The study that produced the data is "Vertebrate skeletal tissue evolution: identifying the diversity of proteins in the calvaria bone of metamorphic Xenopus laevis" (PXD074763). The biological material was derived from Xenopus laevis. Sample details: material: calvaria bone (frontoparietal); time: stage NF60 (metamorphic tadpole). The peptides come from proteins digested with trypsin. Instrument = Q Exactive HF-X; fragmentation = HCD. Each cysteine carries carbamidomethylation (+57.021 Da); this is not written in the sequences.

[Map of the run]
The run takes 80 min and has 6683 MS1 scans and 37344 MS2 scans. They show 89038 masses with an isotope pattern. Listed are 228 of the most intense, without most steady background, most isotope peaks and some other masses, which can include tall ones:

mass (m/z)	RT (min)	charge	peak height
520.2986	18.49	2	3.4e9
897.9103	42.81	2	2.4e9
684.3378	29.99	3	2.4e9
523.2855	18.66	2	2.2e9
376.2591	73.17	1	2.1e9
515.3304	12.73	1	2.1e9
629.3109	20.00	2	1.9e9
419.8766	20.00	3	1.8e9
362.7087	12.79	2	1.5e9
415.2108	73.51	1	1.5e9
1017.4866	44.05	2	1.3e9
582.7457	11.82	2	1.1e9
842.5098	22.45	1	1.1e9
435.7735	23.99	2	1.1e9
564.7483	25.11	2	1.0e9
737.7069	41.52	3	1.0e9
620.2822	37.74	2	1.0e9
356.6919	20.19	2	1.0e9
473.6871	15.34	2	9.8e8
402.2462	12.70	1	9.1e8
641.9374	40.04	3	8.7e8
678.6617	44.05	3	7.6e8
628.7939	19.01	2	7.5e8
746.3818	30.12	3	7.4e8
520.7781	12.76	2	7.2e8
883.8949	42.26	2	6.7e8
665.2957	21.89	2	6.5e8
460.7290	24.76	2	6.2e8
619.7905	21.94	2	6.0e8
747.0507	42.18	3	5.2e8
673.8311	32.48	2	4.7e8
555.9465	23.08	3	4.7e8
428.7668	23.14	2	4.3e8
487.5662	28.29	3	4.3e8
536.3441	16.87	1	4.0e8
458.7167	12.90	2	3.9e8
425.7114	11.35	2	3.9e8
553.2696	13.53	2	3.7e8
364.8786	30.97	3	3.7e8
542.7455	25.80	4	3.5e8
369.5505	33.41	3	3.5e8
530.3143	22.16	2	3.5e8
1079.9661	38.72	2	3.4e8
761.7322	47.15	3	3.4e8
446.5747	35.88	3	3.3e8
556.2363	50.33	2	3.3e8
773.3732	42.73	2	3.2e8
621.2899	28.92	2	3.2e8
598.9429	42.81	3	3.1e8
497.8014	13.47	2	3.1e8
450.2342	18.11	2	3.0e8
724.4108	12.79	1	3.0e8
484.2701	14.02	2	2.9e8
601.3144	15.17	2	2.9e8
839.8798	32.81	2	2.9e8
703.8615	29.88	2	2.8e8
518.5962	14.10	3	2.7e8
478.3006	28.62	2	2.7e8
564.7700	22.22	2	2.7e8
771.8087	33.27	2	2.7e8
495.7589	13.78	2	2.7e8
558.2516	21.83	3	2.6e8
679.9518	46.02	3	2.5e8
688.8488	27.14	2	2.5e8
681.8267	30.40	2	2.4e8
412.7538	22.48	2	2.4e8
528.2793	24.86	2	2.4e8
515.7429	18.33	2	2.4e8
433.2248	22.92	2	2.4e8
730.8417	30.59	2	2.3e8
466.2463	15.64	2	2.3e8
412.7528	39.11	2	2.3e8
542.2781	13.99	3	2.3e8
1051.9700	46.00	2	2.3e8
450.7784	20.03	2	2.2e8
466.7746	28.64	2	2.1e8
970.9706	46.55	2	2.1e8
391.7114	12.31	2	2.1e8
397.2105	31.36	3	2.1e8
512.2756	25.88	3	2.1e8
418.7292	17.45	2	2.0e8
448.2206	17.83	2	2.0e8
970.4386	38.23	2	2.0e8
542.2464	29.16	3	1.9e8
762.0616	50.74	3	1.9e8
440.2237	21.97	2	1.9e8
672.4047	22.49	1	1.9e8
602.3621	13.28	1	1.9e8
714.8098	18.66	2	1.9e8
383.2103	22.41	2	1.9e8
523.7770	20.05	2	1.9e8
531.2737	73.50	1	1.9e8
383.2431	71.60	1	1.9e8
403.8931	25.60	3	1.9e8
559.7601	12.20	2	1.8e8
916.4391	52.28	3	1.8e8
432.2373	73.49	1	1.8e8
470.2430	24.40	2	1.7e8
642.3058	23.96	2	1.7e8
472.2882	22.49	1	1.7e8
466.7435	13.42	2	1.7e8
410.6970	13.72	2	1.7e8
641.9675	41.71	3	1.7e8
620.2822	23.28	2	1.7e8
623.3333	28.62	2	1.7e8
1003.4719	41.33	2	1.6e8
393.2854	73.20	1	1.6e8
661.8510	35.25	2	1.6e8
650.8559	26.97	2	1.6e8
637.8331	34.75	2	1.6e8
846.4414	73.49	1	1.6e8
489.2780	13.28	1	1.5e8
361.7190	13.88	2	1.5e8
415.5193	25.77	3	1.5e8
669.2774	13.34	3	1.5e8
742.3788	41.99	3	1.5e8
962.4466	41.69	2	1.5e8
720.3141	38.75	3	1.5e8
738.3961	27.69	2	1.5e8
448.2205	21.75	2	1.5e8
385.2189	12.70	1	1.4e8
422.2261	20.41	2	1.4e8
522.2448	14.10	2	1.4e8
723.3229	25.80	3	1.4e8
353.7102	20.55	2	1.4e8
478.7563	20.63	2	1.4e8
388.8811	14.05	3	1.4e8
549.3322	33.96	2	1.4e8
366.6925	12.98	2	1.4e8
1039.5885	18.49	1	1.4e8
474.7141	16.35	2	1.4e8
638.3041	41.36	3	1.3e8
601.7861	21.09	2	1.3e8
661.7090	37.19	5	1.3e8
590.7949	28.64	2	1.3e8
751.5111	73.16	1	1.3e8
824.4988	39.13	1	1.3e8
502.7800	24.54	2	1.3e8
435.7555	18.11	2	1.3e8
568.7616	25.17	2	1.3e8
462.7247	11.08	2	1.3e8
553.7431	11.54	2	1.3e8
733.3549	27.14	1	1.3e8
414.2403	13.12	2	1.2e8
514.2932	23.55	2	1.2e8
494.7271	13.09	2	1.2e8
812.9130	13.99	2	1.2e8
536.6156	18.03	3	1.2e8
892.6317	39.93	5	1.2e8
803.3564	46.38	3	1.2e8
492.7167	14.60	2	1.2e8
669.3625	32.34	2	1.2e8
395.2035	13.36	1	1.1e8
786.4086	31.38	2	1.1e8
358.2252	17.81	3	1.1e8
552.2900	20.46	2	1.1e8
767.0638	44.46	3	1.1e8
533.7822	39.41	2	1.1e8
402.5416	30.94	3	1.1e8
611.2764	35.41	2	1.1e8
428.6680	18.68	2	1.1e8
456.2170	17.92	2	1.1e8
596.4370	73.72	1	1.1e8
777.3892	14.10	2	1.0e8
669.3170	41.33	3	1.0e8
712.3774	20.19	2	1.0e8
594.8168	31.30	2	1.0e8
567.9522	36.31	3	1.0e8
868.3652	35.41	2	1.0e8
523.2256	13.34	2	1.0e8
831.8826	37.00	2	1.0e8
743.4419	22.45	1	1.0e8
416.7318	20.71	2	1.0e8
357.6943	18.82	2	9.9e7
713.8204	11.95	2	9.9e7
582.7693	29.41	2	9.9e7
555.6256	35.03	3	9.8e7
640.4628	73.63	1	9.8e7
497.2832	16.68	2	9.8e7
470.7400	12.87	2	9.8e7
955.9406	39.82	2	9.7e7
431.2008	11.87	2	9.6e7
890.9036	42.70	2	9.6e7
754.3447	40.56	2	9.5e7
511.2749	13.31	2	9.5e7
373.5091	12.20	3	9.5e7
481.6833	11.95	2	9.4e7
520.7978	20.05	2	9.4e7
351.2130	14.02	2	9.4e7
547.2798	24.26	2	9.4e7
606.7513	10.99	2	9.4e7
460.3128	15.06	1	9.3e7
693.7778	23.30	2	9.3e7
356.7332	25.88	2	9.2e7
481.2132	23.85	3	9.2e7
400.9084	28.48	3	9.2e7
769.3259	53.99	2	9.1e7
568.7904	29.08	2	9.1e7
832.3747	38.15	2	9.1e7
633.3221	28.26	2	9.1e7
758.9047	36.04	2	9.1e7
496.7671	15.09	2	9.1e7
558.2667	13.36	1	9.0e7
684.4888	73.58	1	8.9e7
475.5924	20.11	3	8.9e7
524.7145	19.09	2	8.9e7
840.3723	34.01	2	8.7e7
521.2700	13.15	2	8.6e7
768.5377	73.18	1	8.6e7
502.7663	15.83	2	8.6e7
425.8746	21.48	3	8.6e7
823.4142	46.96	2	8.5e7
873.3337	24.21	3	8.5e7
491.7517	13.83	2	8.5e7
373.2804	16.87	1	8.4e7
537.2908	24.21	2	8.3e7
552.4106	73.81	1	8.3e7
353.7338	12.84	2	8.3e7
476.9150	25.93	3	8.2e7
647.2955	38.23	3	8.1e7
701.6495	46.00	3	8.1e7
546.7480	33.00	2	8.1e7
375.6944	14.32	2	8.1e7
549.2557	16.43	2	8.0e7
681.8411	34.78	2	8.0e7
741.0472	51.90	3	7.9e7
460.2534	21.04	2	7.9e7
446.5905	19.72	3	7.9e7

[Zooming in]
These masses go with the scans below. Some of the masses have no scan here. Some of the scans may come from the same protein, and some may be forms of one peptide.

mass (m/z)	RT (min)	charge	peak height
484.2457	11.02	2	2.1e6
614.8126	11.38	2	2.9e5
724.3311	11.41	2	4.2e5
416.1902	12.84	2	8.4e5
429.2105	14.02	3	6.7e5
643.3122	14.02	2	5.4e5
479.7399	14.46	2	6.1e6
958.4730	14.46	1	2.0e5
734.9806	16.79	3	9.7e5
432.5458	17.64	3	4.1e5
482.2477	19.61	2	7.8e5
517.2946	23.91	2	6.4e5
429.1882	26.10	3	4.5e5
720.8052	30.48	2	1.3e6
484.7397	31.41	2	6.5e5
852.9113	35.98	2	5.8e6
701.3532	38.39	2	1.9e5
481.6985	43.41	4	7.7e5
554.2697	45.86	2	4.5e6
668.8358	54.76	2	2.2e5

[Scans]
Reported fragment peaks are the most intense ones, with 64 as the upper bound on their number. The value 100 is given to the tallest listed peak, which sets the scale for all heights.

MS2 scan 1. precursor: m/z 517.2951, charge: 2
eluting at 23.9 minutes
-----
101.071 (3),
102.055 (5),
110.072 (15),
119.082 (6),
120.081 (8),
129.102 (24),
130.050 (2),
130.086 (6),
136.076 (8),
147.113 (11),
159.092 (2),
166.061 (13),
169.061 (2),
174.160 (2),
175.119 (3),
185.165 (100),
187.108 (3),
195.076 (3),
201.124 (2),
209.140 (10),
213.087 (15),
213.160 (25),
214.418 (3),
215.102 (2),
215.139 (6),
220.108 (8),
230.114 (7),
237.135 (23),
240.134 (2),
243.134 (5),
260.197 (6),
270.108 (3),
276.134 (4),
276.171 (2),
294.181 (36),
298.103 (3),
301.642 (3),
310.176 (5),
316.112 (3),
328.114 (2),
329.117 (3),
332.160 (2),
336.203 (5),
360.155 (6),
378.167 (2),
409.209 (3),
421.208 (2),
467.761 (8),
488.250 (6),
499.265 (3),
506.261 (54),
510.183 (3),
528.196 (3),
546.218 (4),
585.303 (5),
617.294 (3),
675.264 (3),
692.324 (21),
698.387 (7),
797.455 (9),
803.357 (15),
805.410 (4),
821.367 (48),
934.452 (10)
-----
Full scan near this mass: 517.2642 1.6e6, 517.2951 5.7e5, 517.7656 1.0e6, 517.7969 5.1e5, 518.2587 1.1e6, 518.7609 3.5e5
Call: VHVIFQYK
Reliability: 99%
Source protein: Calreticulin (calr.L, Q7ZWU8)
Assignments: y1+ +K at 147.113; y2+ +Y at 310.176; y4+ +FQ at 585.303; y5+ +I at 698.387; y6+ +V at 797.455; y7++ +H at 467.761; b2+ +VH at 237.135; b3+ +V at 336.203; y1-H2O+ at 129.102; y1-NH3+ at 130.086; y3-NH3+ at 421.208; a2+ at 209.140; immonium Q at 101.071; immonium H at 110.072; immonium F at 120.081; immonium Y at 136.076

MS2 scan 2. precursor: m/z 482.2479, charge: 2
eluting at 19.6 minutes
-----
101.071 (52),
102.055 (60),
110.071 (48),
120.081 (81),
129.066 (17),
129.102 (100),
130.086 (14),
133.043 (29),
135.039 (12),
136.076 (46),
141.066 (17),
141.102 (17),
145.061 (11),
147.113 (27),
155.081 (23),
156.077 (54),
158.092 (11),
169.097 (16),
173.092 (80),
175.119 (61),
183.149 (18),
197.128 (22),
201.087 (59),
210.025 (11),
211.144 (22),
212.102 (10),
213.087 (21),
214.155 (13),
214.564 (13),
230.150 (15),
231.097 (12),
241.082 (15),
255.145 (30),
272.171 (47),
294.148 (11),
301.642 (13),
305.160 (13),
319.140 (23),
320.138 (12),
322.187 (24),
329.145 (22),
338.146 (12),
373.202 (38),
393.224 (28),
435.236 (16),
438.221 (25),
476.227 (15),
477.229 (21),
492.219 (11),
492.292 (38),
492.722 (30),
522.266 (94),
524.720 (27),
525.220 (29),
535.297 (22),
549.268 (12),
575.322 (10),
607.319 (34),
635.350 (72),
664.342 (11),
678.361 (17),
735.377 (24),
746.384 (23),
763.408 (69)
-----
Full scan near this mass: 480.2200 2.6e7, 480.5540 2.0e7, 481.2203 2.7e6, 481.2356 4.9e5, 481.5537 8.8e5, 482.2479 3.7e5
Call: AEQLSYPR
Reliability: 99%
Source protein: Uncharacterized protein LOC108706759 (scppa2.S, A0A1L8HMF1)
Assignments: y1+ +R at 175.119; y2+ +P at 272.171; y3+ +Y at 435.236; y4+ +S at 522.266; y5+ +L at 635.350; y6+ +Q at 763.408; b2+ +AE at 201.087; b3+ +Q at 329.145; y1-NH3+ at 158.092; y2-NH3+ at 255.145; y6-NH3+ at 746.384; y6-H2O++ at 373.202; a2+ at 173.092; immonium Q at 101.071; immonium E at 102.055; immonium Y at 136.076

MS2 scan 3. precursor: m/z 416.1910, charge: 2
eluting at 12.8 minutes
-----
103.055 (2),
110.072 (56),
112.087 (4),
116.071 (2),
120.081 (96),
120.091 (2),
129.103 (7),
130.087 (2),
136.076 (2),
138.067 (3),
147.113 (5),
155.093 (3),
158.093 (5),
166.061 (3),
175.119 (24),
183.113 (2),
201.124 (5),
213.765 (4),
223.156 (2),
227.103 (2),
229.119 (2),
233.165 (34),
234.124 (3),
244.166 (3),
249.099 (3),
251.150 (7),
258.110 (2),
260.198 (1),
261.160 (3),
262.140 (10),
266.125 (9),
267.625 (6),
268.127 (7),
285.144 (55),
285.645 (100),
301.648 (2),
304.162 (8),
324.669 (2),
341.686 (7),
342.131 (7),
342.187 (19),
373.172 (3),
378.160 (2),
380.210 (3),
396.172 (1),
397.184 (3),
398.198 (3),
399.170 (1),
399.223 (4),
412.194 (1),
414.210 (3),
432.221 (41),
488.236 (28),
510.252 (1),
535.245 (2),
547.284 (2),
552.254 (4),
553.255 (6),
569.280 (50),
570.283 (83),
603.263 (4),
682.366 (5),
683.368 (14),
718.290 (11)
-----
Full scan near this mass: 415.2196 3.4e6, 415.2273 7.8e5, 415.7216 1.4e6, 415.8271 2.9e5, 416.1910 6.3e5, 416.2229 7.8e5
Call: IDDPEDK
Reliability: 90%
Source protein: Calreticulin (calr.L, Q7ZWU8)
Assignments: y1+ +K at 147.113; y2+ +D at 262.140; y4+ +PE at 488.236; y5+ +D at 603.263; y6+ +D at 718.290; b2+ +ID at 229.119; y1-H2O+ at 129.103; y1-NH3+ at 130.087; y3-H2O+ at 373.172; a2+ at 201.124

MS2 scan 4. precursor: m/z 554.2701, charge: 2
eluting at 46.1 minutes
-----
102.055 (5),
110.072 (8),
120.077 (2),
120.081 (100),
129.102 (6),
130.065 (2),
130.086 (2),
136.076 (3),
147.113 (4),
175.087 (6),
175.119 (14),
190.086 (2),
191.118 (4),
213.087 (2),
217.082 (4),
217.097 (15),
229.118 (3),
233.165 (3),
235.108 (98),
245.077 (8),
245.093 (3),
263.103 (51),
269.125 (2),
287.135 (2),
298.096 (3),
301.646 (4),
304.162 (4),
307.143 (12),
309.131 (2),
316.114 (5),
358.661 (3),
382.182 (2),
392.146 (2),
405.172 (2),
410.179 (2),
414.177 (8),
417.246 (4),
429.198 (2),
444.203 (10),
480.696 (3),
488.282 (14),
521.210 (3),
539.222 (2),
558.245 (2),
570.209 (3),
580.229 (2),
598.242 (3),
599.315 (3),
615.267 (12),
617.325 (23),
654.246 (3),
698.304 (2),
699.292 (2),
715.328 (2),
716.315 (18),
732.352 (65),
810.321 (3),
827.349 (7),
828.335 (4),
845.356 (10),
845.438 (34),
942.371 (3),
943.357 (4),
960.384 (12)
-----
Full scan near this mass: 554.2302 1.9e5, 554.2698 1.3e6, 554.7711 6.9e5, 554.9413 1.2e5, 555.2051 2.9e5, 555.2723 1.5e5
Call: DFIDEALER
Reliability: 99%
Source protein: Secretogranin-1 (XELAEV_18026075mg, A0A974HIM7)
Assignments: y1+ +R at 175.119; y2+ +E at 304.162; y3+ +L at 417.246; y4+ +A at 488.282; y5+ +E at 617.325; y6+ +D at 732.352; y7+ +I at 845.438; b2+ +DF at 263.103; y2-NH3+ at 287.135; y5-H2O+ at 599.315; y6-NH3+ at 715.328; b2-H2O+ at 245.093; a2+ at 235.108; int. DE-CO at 217.082; int. ID at 229.118; int. DE at 245.077; int. DEA at 316.114; int. IDEA at 429.198; immonium E at 102.055; immonium F at 120.081

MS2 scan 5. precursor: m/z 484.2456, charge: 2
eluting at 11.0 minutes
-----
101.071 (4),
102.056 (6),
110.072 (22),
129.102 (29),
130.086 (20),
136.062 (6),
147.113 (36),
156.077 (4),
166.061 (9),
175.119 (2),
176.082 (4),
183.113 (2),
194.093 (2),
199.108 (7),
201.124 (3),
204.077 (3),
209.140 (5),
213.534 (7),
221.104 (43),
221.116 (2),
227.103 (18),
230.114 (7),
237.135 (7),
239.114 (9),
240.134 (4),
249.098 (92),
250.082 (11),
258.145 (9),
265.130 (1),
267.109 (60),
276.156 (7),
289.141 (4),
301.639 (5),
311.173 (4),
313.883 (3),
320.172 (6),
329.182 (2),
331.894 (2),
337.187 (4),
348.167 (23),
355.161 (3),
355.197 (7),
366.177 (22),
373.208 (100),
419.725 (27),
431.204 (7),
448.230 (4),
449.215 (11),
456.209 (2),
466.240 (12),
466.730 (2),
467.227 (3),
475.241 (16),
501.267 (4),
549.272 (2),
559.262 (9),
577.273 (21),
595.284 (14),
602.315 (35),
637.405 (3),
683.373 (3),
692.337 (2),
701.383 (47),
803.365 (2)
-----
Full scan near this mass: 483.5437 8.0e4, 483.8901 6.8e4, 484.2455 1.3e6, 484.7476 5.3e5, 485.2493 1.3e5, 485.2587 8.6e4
Call: EHVTQPEK
Reliability: 99%
Source protein: Secretogranin-1 (XELAEV_18026075mg, A0A974HIM7)
Assignments: y1+ +K at 147.113; y2+ +E at 276.156; y3+ +P at 373.208; y4+ +Q at 501.267; y5+ +T at 602.315; y6+ +V at 701.383; y7++ +H at 419.725; b2+ +EH at 267.109; b3+ +V at 366.177; b4+ +T at 467.227; b5+ +Q at 595.284; b6+ +P at 692.337; y1-H2O+ at 129.102; y1-NH3+ at 130.086; y2-H2O+ at 258.145; y3-H2O+ at 355.197; y6-H2O+ at 683.373; b2-H2O+ at 249.098; b3-H2O+ at 348.167; b4-H2O+ at 449.215; b5-H2O+ at 577.273; b5-H2O++ at 289.141; b7-H2O+ at 803.365; a1+ at 102.056; a2+ at 239.114; precursor-H2O++ at 475.241; int. VT-H2O at 183.113; int. PE-CO at 199.108; int. VT at 201.124; int. HV-CO at 209.140; int. PE at 227.103; int. TQ at 230.114; int. HV at 237.135; int. VTQ-H2O at 311.173; int. VTQ at 329.182; int. QPE at 355.161; int. TQPE at 456.209; int. HVTQ at 466.240; immonium Q at 101.071; immonium H at 110.072

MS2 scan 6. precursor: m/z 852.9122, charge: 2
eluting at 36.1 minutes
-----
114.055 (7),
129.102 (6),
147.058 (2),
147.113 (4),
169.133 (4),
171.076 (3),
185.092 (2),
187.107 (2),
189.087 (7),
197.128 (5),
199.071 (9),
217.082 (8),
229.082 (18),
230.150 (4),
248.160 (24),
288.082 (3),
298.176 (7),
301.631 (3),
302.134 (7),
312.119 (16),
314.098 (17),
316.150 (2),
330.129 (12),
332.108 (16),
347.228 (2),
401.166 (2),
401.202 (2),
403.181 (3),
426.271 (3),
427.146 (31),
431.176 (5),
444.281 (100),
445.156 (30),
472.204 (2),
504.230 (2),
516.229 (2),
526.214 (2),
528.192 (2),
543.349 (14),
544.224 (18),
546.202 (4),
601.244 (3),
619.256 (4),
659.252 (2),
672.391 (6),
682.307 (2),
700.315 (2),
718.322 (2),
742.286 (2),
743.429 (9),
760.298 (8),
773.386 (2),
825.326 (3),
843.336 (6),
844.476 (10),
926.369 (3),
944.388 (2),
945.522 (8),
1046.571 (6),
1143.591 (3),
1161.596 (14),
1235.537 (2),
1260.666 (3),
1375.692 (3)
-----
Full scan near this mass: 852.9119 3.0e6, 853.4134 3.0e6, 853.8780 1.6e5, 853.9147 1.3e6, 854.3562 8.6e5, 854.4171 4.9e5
Call: (+42.01)-ADTDVDTTTAEVPVTK
Reliability: 99%
Source protein: LOC100127279 protein (ptmap12.L, A9JTJ1)
Assignments: y1+ +K at 147.113; y2+ +T at 248.160; y3+ +V at 347.228; y4+ +P at 444.281; y5+ +V at 543.349; y6+ +E at 672.391; y7+ +A at 743.429; y8+ +T at 844.476; y9+ +T at 945.522; y10+ +T at 1046.571; y11+ +D at 1161.596; y12+ +V at 1260.666; y13+ +D at 1375.692; b1+ +(+42.01)-A at 114.055; b2+ +D at 229.082; b3+ +T at 330.129; b4+ +D at 445.156; b5+ +V at 544.224; b6+ +D at 659.252; b7+ +T at 760.298; y1-H2O+ at 129.102; y2-H2O+ at 230.150; y4-H2O+ at 426.271; y11-H2O+ at 1143.591; b3-H2O+ at 312.119; b4-H2O+ at 427.146; b5-H2O+ at 526.214; b7-H2O+ at 742.286; b8-H2O+ at 843.336; b9-H2O+ at 944.388; a3+ at 302.134; a5+ at 516.229; int. VP-CO at 169.133; int. DT-CO at 189.087; int. VP at 197.128; int. DT-H2O at 199.071; int. DT at 217.082; int. PVT at 298.176; int. DTD-H2O at 314.098; int. TDV at 316.150; int. DTD at 332.108; int. TAEV at 401.202; int. TTAE at 403.181; int. DTDV at 431.176

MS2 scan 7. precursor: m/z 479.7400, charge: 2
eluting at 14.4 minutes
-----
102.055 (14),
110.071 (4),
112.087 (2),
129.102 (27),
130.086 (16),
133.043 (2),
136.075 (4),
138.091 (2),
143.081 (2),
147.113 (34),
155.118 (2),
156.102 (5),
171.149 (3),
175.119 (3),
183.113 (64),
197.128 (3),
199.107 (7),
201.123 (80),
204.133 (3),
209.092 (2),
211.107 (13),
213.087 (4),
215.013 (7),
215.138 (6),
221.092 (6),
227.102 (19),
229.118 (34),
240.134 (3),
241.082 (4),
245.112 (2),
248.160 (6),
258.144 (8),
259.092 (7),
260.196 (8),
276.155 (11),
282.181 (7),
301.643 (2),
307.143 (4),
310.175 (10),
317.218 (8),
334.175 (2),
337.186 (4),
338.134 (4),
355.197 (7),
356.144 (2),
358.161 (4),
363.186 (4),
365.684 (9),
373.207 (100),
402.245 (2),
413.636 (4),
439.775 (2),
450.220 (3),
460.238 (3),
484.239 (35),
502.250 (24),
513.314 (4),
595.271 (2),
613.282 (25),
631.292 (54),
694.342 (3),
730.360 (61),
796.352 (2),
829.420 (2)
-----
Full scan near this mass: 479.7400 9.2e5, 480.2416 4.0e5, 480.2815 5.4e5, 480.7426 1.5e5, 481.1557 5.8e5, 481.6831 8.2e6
Call: EVVEEPEK
Reliability: 99%
Source protein: LOC100127279 protein (ptmap12.L, A9JTJ1)
Assignments: y1+ +K at 147.113; y2+ +E at 276.155; y3+ +P at 373.207; y4+ +E at 502.250; y5+ +E at 631.292; y6+ +V at 730.360; y6++ at 365.684; y7+ +V at 829.420; b2+ +EV at 229.118; y1-H2O+ at 129.102; y1-NH3+ at 130.086; y2-H2O+ at 258.144; y3-H2O+ at 355.197; y4-H2O+ at 484.239; y5-H2O+ at 613.282; y5-H2O++ at 307.143; b2-H2O+ at 211.107; b3-H2O+ at 310.175; a1+ at 102.055; a2+ at 201.123; int. EP-CO at 199.107; int. EP-H2O at 209.092; int. EP at 227.102; int. EE-H2O at 241.082; int. EE at 259.092; int. EEP-H2O at 338.134; int. EEP at 356.144; int. VEE at 358.161

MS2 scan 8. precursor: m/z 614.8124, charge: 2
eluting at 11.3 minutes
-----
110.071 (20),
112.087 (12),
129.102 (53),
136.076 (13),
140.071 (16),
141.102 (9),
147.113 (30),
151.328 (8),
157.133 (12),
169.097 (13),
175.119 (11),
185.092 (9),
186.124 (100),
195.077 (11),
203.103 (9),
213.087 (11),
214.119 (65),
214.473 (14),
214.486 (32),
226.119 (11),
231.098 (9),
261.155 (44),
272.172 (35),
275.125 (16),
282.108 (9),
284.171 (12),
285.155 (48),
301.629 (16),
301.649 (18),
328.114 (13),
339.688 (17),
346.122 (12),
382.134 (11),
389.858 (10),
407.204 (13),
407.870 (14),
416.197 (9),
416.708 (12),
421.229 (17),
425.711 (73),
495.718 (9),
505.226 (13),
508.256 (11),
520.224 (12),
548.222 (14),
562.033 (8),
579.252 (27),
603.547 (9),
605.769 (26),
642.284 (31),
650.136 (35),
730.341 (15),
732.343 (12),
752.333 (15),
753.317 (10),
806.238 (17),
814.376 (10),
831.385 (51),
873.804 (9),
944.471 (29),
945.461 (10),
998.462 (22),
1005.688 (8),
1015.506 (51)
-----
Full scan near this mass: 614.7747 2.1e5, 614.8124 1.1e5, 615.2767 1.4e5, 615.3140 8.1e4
Call: NVAITDGHHHK
Reliability: 99%
Source protein: Secretogranin-1 (XELAEV_18026075mg, A0A974HIM7)
Assignments: y1+ +K at 147.113; y2+ +H at 284.171; y3+ +H at 421.229; y6+ +DGH at 730.341; y7+ +T at 831.385; y7++ at 416.197; y8+ +I at 944.471; y9+ +A at 1015.506; y9++ at 508.256; b2+ +NV at 214.119; b3+ +A at 285.155; b9+ at 945.461; y1-H2O+ at 129.102; a2+ at 186.124; immonium H at 110.071

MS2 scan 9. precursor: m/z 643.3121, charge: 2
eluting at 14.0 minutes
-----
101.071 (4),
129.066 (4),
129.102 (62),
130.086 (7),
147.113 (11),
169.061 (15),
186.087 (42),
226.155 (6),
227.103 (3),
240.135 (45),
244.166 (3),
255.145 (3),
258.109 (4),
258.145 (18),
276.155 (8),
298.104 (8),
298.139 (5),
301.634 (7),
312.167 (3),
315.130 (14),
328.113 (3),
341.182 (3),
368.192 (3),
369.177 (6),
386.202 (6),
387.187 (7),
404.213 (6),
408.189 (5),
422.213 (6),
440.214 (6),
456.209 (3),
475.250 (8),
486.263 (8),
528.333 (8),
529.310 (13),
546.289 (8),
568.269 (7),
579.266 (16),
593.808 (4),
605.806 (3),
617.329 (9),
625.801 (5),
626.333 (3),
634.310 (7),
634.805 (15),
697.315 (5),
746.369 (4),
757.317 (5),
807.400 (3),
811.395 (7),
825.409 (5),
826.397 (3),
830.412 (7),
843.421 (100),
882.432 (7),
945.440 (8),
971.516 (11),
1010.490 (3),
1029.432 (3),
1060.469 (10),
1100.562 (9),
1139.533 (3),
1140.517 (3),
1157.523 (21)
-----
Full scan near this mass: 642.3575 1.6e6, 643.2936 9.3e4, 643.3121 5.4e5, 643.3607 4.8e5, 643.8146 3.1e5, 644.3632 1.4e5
Call: KPDDWDERPK
Reliability: 99%
Source protein: Calreticulin (calr.L, Q7ZWU8)
Assignments: y1+ +K at 147.113; y2+ +P at 244.166; y4+ +ER at 529.310; y6+ +WD at 830.412; y7+ +D at 945.440; y8+ +D at 1060.469; y9+ +P at 1157.523; y9++ at 579.266; b2+ +KP at 226.155; b3+ +D at 341.182; b4+ +D at 456.209; b6+ +WD at 757.317; y1-H2O+ at 129.102; y1-NH3+ at 130.086; precursor-H2O++ at 634.310; precursor-NH3++ at 634.805; int. PDD at 328.113

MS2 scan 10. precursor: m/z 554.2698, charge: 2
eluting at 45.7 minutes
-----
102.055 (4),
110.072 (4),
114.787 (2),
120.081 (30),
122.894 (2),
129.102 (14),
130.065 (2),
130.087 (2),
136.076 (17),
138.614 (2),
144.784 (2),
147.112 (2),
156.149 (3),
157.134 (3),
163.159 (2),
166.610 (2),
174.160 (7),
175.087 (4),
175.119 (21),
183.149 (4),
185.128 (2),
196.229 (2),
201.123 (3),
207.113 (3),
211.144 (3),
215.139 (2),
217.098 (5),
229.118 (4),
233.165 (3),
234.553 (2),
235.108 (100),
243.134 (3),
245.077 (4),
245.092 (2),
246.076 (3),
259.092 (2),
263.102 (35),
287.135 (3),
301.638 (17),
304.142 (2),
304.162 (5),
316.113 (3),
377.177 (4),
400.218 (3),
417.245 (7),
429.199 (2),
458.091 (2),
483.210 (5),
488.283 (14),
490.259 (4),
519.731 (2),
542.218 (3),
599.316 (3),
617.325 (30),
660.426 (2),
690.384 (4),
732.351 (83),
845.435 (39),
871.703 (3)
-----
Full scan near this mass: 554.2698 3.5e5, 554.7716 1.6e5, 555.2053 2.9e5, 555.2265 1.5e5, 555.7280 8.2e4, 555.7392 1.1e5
Same precursor as scan 4 and at about the same time. Shared peaks include scan 4's b2+, y1+, y2+, y3+, y4+, y5+, y6+ and y7+.
Call: DFIDEALER
Reliability: 99%
Source protein: Secretogranin-1 (XELAEV_18026075mg, A0A974HIM7)
Assignments: y1+ +R at 175.119; y2+ +E at 304.162; y3+ +L at 417.245; y4+ +A at 488.283; y5+ +E at 617.325; y6+ +D at 732.351; y7+ +I at 845.435; b2+ +DF at 263.102; y2-NH3+ at 287.135; y3-NH3+ at 400.218; y5-H2O+ at 599.316; b2-H2O+ at 245.092; a2+ at 235.108; int. AL-CO at 157.134; int. AL at 185.128; int. ID-CO at 201.123; int. LE-CO at 215.139; int. ID at 229.118; int. LE at 243.134; int. DE at 245.077; int. DEA at 316.113; int. IDEA at 429.199; immonium E at 102.055; immonium F at 120.081

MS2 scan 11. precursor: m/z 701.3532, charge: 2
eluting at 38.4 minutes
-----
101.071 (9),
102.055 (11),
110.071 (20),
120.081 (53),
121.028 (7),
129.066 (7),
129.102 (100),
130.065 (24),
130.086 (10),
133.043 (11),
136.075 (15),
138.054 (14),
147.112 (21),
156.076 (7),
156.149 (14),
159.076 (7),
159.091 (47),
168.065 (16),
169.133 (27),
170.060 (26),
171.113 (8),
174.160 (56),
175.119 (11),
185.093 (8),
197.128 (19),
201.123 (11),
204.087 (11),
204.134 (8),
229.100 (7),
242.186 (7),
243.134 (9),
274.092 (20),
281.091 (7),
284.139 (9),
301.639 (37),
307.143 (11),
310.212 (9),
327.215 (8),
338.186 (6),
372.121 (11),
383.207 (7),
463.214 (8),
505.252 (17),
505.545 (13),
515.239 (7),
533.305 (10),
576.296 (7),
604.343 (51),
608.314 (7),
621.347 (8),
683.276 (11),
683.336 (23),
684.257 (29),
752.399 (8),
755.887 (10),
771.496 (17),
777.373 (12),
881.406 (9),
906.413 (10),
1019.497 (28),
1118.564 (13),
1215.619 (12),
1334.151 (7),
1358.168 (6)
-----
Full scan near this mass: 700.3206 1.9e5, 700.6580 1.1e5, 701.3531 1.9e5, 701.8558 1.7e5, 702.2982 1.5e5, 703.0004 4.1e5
Call: WPVLESNIGSDGK
Reliability: 99%
Source protein: Phosphate regulating endopeptidase homolog X-linked (phex.L, A0A974HXW2)
Assignments: y1+ +K at 147.112; y2+ +G at 204.134; y5+ +GSD at 463.214; y6+ +I at 576.296; y8+ +SN at 777.373; y9+ +E at 906.413; y10+ +L at 1019.497; y11+ +V at 1118.564; y12+ +P at 1215.619; y12++ at 608.314; b2+ +WP at 284.139; b3+ +V at 383.207; y1-H2O+ at 129.102; y1-NH3+ at 130.086; immonium E at 102.055; immonium W at 159.091

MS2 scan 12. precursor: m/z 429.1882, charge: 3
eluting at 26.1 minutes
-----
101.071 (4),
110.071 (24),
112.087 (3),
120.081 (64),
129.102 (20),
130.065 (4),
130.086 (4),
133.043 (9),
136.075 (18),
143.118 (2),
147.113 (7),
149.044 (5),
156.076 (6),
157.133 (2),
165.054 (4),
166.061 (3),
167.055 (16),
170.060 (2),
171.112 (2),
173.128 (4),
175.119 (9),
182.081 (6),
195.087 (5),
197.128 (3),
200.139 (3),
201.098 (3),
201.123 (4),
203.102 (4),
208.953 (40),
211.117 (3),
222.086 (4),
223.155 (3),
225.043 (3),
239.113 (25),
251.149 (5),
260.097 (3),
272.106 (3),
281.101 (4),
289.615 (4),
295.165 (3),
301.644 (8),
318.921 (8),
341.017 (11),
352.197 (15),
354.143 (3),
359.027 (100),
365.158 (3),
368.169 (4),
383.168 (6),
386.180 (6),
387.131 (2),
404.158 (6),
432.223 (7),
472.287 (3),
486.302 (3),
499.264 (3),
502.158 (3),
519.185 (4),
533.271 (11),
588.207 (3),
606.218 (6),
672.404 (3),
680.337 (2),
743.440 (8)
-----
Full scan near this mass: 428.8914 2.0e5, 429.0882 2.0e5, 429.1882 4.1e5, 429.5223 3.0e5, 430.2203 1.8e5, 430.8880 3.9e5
Call: CKDDSFTHLY
Reliability: 98%
Source protein: Calreticulin (calr.L, Q7ZWU8)
Assignments: y1+ +Y at 182.081; y2+ +L at 295.165; y3+ +H at 432.223; y4+ +T at 533.271; y5+ +F at 680.337; b3+ +CKD at 404.158; b4+ +D at 519.185; b4++ at 260.097; b5+ +S at 606.218; b2-NH3+ at 272.106; b3-NH3+ at 387.131; b4-NH3+ at 502.158; b5-H2O+ at 588.207; a1+ at 133.043; int. THL at 352.197; int. FTH-H2O at 368.169; int. FTH at 386.180; int. FTHL at 499.264; immonium H at 110.071; immonium F at 120.081; immonium Y at 136.075

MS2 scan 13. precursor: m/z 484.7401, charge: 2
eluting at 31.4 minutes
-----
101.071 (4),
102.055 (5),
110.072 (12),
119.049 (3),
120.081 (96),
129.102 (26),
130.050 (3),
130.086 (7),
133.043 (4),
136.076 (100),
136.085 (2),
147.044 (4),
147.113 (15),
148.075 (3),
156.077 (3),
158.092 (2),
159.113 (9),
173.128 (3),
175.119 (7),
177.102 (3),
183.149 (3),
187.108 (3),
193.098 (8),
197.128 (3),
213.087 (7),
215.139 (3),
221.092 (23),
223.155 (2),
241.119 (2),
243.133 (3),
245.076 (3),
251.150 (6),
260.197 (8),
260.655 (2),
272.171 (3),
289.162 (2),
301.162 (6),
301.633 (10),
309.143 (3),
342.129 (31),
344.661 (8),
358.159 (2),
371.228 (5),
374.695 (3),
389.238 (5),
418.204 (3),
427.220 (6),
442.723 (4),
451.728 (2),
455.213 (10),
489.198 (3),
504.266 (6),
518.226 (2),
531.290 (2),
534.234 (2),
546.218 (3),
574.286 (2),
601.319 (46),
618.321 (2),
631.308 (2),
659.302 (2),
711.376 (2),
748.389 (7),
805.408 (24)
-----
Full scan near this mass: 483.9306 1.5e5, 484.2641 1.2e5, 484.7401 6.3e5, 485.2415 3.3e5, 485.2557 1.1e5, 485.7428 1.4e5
Call: YGFPDEIK
Reliability: 99%
Source protein: Secretogranin-1 (XELAEV_18026075mg, A0A974HIM7)
Assignments: y1+ +K at 147.113; y2+ +I at 260.197; y3+ +E at 389.238; y4+ +D at 504.266; y5+ +P at 601.319; y5++ at 301.162; y6+ +F at 748.389; y6++ at 374.695; y7+ +G at 805.408; b2+ +YG at 221.092; y1-H2O+ at 129.102; y1-NH3+ at 130.086; y3-H2O+ at 371.228; a2+ at 193.098; int. PD at 213.087; int. EI-CO at 215.139; int. EI at 243.133; int. DE at 245.076; int. PDE at 342.129; int. DEI at 358.159; int. PDEI at 455.213; int. FPDE at 489.198; immonium E at 102.055; immonium F at 120.081; immonium Y at 136.076

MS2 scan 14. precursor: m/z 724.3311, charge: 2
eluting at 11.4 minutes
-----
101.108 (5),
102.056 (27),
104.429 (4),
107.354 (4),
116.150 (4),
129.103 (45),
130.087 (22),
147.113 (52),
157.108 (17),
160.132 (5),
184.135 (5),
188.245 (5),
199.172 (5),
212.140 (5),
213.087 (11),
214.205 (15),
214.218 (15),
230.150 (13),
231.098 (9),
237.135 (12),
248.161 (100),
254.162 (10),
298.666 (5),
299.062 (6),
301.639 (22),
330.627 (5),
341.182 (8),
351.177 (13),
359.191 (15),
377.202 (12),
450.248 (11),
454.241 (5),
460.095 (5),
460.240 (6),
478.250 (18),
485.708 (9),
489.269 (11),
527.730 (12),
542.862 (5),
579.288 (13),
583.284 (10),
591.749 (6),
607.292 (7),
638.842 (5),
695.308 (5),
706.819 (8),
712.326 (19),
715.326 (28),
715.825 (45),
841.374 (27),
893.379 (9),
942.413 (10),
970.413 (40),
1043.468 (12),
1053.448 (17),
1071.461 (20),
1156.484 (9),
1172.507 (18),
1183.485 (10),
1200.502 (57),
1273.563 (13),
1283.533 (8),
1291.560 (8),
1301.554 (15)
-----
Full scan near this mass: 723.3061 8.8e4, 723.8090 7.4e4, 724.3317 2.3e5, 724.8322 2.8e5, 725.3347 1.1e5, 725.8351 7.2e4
Call: RPAEEEEETETK
Reliability: 99%
Source protein: LOC100127279 protein (ptmap12.L, A9JTJ1)
Assignments: y1+ +K at 147.113; y2+ +T at 248.161; y3+ +E at 377.202; y4+ +T at 478.250; y5+ +E at 607.292; y11+ at 1291.560; b2+ +RP at 254.162; b4+ +AE at 454.241; b5+ +E at 583.284; b6+ +E at 712.326; b7+ +E at 841.374; b8+ +E at 970.413; b8++ at 485.708; b9+ +T at 1071.461; b10+ +E at 1200.502; b11+ +T at 1301.554; y1-H2O+ at 129.103; y1-NH3+ at 130.087; y2-H2O+ at 230.150; y3-H2O+ at 359.191; y4-H2O+ at 460.240; b2-NH3+ at 237.135; b9-H2O+ at 1053.448; b10-NH3+ at 1183.485; b10-H2O++ at 591.749; b11-H2O+ at 1283.533; a8+ at 942.413; a9+ at 1043.468; a10+ at 1172.507; a11+ at 1273.563; precursor-H2O++ at 715.326; precursor-NH3++ at 715.825; int. ET-H2O at 213.087; int. ET at 231.098; immonium K at 101.108; immonium E at 102.056

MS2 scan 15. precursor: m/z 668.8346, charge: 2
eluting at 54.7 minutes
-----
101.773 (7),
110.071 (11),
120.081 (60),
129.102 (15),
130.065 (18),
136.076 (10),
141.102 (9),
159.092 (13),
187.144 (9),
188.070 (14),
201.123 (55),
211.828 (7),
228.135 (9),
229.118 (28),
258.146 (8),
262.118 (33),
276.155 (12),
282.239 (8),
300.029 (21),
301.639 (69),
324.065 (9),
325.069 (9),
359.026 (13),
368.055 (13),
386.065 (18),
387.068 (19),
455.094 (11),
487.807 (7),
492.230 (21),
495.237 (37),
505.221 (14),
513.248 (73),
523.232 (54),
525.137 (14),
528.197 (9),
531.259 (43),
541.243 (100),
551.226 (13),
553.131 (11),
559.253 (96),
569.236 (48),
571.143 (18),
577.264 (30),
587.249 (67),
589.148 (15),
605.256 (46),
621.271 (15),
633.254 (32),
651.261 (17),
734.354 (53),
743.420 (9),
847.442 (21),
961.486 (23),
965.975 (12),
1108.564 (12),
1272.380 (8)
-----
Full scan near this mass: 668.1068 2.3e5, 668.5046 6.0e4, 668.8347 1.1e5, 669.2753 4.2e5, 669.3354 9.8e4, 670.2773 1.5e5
Call: DLFNIIESEEK
Reliability: 98%
Source protein: Phosphate regulating endopeptidase homolog X-linked (phex.L, A0A974HXW2)
Assignments: y2+ +EK at 276.155; y4+ +SE at 492.230; y5+ +E at 621.271; y6+ +I at 734.354; y7+ +I at 847.442; y8+ +N at 961.486; y9+ +F at 1108.564; b2+ +DL at 229.118; y1-H2O+ at 129.102; y2-H2O+ at 258.146; a2+ at 201.123; immonium F at 120.081

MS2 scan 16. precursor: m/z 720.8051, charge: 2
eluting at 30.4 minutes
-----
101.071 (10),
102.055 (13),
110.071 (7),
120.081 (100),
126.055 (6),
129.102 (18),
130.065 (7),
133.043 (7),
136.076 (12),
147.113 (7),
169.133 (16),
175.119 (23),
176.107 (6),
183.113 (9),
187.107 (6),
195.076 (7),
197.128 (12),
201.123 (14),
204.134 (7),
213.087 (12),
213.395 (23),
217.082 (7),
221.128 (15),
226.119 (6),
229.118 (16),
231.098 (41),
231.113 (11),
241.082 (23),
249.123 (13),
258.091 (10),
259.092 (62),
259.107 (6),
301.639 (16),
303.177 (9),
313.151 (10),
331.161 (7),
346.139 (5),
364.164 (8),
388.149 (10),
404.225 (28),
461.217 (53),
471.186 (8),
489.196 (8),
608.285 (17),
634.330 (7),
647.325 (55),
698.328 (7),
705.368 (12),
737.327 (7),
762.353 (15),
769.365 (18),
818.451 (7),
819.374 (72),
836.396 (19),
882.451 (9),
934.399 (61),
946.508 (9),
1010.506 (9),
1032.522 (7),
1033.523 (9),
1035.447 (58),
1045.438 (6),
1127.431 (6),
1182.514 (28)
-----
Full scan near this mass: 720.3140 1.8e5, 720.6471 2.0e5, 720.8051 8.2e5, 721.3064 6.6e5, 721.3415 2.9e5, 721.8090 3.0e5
Call: EEFTDGDGWTQR
Reliability: 99%
Source protein: a variant or close relative of Calreticulin (calr.L, Q7ZWU8)
Assignments: y1+ +R at 175.119; y2+ +Q at 303.177; y3+ +T at 404.225; y5+ +GW at 647.325; y6+ +D at 762.353; y7+ +G at 819.374; y8+ +D at 934.399; y9+ +T at 1035.447; y10+ +F at 1182.514; b2+ +EE at 259.092; b2-H2O+ at 241.082; b3-H2O+ at 388.149; b4-H2O+ at 489.196; a1+ at 102.055; a2+ at 231.098; int. TD at 217.082; int. FT-CO at 221.128; int. FT-H2O at 231.113; int. FT at 249.123; immonium Q at 101.071; immonium F at 120.081

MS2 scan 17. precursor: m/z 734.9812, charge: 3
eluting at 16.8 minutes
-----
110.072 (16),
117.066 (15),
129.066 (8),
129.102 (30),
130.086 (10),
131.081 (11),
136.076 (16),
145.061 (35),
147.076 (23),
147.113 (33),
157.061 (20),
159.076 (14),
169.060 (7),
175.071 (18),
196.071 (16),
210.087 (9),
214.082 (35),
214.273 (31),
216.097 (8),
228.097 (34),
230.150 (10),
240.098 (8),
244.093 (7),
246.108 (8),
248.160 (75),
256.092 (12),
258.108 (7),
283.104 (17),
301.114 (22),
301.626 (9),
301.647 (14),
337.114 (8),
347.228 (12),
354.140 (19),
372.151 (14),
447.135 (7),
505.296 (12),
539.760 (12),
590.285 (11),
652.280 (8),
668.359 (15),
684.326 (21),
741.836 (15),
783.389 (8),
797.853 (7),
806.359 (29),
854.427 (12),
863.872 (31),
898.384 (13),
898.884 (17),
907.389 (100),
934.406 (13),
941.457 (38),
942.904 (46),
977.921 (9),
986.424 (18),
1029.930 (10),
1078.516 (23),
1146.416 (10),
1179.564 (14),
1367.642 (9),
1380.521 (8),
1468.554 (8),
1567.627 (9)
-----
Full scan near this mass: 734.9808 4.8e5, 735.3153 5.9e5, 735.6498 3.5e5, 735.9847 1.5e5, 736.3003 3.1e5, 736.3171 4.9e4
Call: GSSSASDEDSTTHSADYSAVTK
Reliability: 99%
Source protein: Uncharacterized protein LOC108706759 (scppa2.S, A0A1L8HMF1)
Assignments: y1+ +K at 147.113; y2+ +T at 248.160; y3+ +V at 347.228; y5+ +SA at 505.296; y6+ +Y at 668.359; y7+ +D at 783.389; y8+ +A at 854.427; y9+ +S at 941.457; y10+ +H at 1078.516; y10++ at 539.760; y11+ +T at 1179.564; y11++ at 590.285; y13+ +ST at 1367.642; y13++ at 684.326; y14++ +D at 741.836; y15++ +E at 806.359; y16++ +D at 863.872; y17++ +S at 907.389; y18++ +A at 942.904; y19++ +S at 986.424; y20++ +S at 1029.930; b2+ +GS at 145.061; y1-H2O+ at 129.102; y1-NH3+ at 130.086; y2-H2O+ at 230.150; y15-NH3++ at 797.853; y17-H2O++ at 898.384; b3-H2O+ at 214.082; b4-H2O+ at 301.114; b5-H2O+ at 372.151; a2+ at 117.066; int. SA-CO at 131.081; int. SS-CO at 147.076; int. SS-H2O at 157.061; int. SA at 159.076; int. SS at 175.071; int. SSA-H2O at 228.097; int. SSA at 246.108; int. SDED at 447.135; immonium H at 110.072; immonium Y at 136.076; y17-H2O++ isotope at 898.884

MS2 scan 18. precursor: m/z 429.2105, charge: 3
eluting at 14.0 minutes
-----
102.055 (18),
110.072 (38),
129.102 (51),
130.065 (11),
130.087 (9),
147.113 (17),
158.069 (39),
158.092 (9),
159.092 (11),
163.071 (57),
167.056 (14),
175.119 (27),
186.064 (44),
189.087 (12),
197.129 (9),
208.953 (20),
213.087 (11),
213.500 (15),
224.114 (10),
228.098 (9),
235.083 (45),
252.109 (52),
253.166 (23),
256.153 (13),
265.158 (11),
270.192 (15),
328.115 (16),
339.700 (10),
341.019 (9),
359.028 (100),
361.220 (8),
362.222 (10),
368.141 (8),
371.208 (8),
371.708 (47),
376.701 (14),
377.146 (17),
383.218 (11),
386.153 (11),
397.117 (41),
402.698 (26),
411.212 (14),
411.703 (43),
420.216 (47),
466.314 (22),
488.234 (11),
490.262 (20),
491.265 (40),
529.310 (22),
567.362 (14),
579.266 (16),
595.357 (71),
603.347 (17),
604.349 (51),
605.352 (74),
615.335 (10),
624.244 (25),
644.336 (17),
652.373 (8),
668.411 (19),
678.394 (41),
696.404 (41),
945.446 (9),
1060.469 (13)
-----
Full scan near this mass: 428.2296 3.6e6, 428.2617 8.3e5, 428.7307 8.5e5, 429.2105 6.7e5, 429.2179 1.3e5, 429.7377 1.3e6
Same neutral mass as scan 9, at another charge and at about the same time. The peaks in common include scan 9's y1+, y4+, y7+, y8+ and y9++.
Call: KPDDWDERPK
Reliability: 90%
Source protein: Calreticulin (calr.L, Q7ZWU8)
Assignments: y1+ +K at 147.113; y4+ +ERP at 529.310; y4++ at 265.158; y5+ +D at 644.336; y7+ +DW at 945.446; y8+ +D at 1060.469; y9++ +P at 579.266; y1-H2O+ at 129.102; y1-NH3+ at 130.087; y4-H2O++ at 256.153; immonium E at 102.055; immonium W at 159.092

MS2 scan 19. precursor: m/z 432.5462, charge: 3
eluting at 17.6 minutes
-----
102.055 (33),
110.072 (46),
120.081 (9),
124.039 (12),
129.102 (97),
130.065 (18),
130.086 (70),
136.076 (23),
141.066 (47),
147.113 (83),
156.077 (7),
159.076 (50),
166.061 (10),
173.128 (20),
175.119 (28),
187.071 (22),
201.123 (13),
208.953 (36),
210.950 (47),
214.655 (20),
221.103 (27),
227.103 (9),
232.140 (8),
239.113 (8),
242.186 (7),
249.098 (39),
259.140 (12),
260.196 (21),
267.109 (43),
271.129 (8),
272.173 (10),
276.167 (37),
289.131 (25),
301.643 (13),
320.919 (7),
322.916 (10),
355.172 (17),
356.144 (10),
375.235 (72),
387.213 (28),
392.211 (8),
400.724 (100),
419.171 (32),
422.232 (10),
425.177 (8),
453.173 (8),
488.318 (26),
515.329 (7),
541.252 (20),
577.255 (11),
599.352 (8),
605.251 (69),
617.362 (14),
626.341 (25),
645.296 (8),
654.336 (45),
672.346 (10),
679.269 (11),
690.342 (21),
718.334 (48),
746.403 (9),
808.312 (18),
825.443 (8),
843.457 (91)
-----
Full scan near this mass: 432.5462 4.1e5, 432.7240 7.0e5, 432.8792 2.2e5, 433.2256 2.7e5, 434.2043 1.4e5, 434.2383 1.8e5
Call: GEEHPEELVTR
Reliability: 99%
Source protein: Secretogranin-1 (XELAEV_18026075mg, A0A974HIM7)
Assignments: y1+ +R at 175.119; y2+ +T at 276.167; y3+ +V at 375.235; y4+ +L at 488.318; y5+ +E at 617.362; y6+ +E at 746.403; y7+ +P at 843.457; y7++ at 422.232; b2+ +GE at 187.071; b4+ +EH at 453.173; b6+ +PE at 679.269; b7+ +E at 808.312; y2-NH3+ at 259.140; y5-H2O+ at 599.352; y7-H2O+ at 825.443; a2+ at 159.076; a4+ at 425.177; int. PEE at 356.144; immonium E at 102.055; immonium H at 110.072

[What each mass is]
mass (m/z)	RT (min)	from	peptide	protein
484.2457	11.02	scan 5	EHVTQPEK	Secretogranin-1 (A0A974HIM7)
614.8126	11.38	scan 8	NVAITDGHHHK	Secretogranin-1 (A0A974HIM7)
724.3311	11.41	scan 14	RPAEEEEETETK	ptmap12.L
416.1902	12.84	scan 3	IDDPEDK	calr.L
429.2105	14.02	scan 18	KPDDWDERPK	calr.L
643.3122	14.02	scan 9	KPDDWDERPK	calr.L
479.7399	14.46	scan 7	EVVEEPEK	ptmap12.L
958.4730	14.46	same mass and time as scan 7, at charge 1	EVVEEPEK	ptmap12.L
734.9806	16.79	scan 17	GSSSASDEDSTTHSADYSAVTK	scppa2.S
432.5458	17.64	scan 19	GEEHPEELVTR	Secretogranin-1 (A0A974HIM7)
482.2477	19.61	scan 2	AEQLSYPR	scppa2.S
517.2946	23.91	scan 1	VHVIFQYK	calr.L
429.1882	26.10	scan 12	CKDDSFTHLY	calr.L
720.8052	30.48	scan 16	EEFTDGDGWTQR	a variant or close relative of calr.L
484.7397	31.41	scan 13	YGFPDEIK	Secretogranin-1 (A0A974HIM7)
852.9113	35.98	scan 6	(+42.01)-ADTDVDTTTAEVPVTK	ptmap12.L
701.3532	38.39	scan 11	WPVLESNIGSDGK	phex.L
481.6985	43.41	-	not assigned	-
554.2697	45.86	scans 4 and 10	DFIDEALER	Secretogranin-1 (A0A974HIM7)
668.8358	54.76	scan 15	DLFNIIESEEK	phex.L

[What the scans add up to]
- Scans 1, 3, 9, 12, 16 and 18: 5 peptides of Calreticulin (calr.L, Q7ZWU8) or of its close relatives.
- Scans 2 and 17: 2 peptides of Uncharacterized protein LOC108706759 (scppa2.S, A0A1L8HMF1). These scans cover residues 57-64 and 89-110 of its 154 residues.
- Scans 4, 5, 8, 10, 13 and 19: 5 peptides of Secretogranin-1 (XELAEV_18026075mg, A0A974HIM7). These scans cover residues 28-38, 89-99, 149-157, 223-230 and 497-504 of its 649 residues.
- Scans 6, 7 and 14: 3 peptides of LOC100127279 protein (ptmap12.L, A9JTJ1). These scans cover residues 2-17, 24-31 and 96-107 of its 123 residues.
- Scans 11 and 15: 2 peptides of Phosphate regulating endopeptidase homolog X-linked (phex.L, A0A974HXW2). These scans cover residues 168-180 and 350-360 of its 750 residues.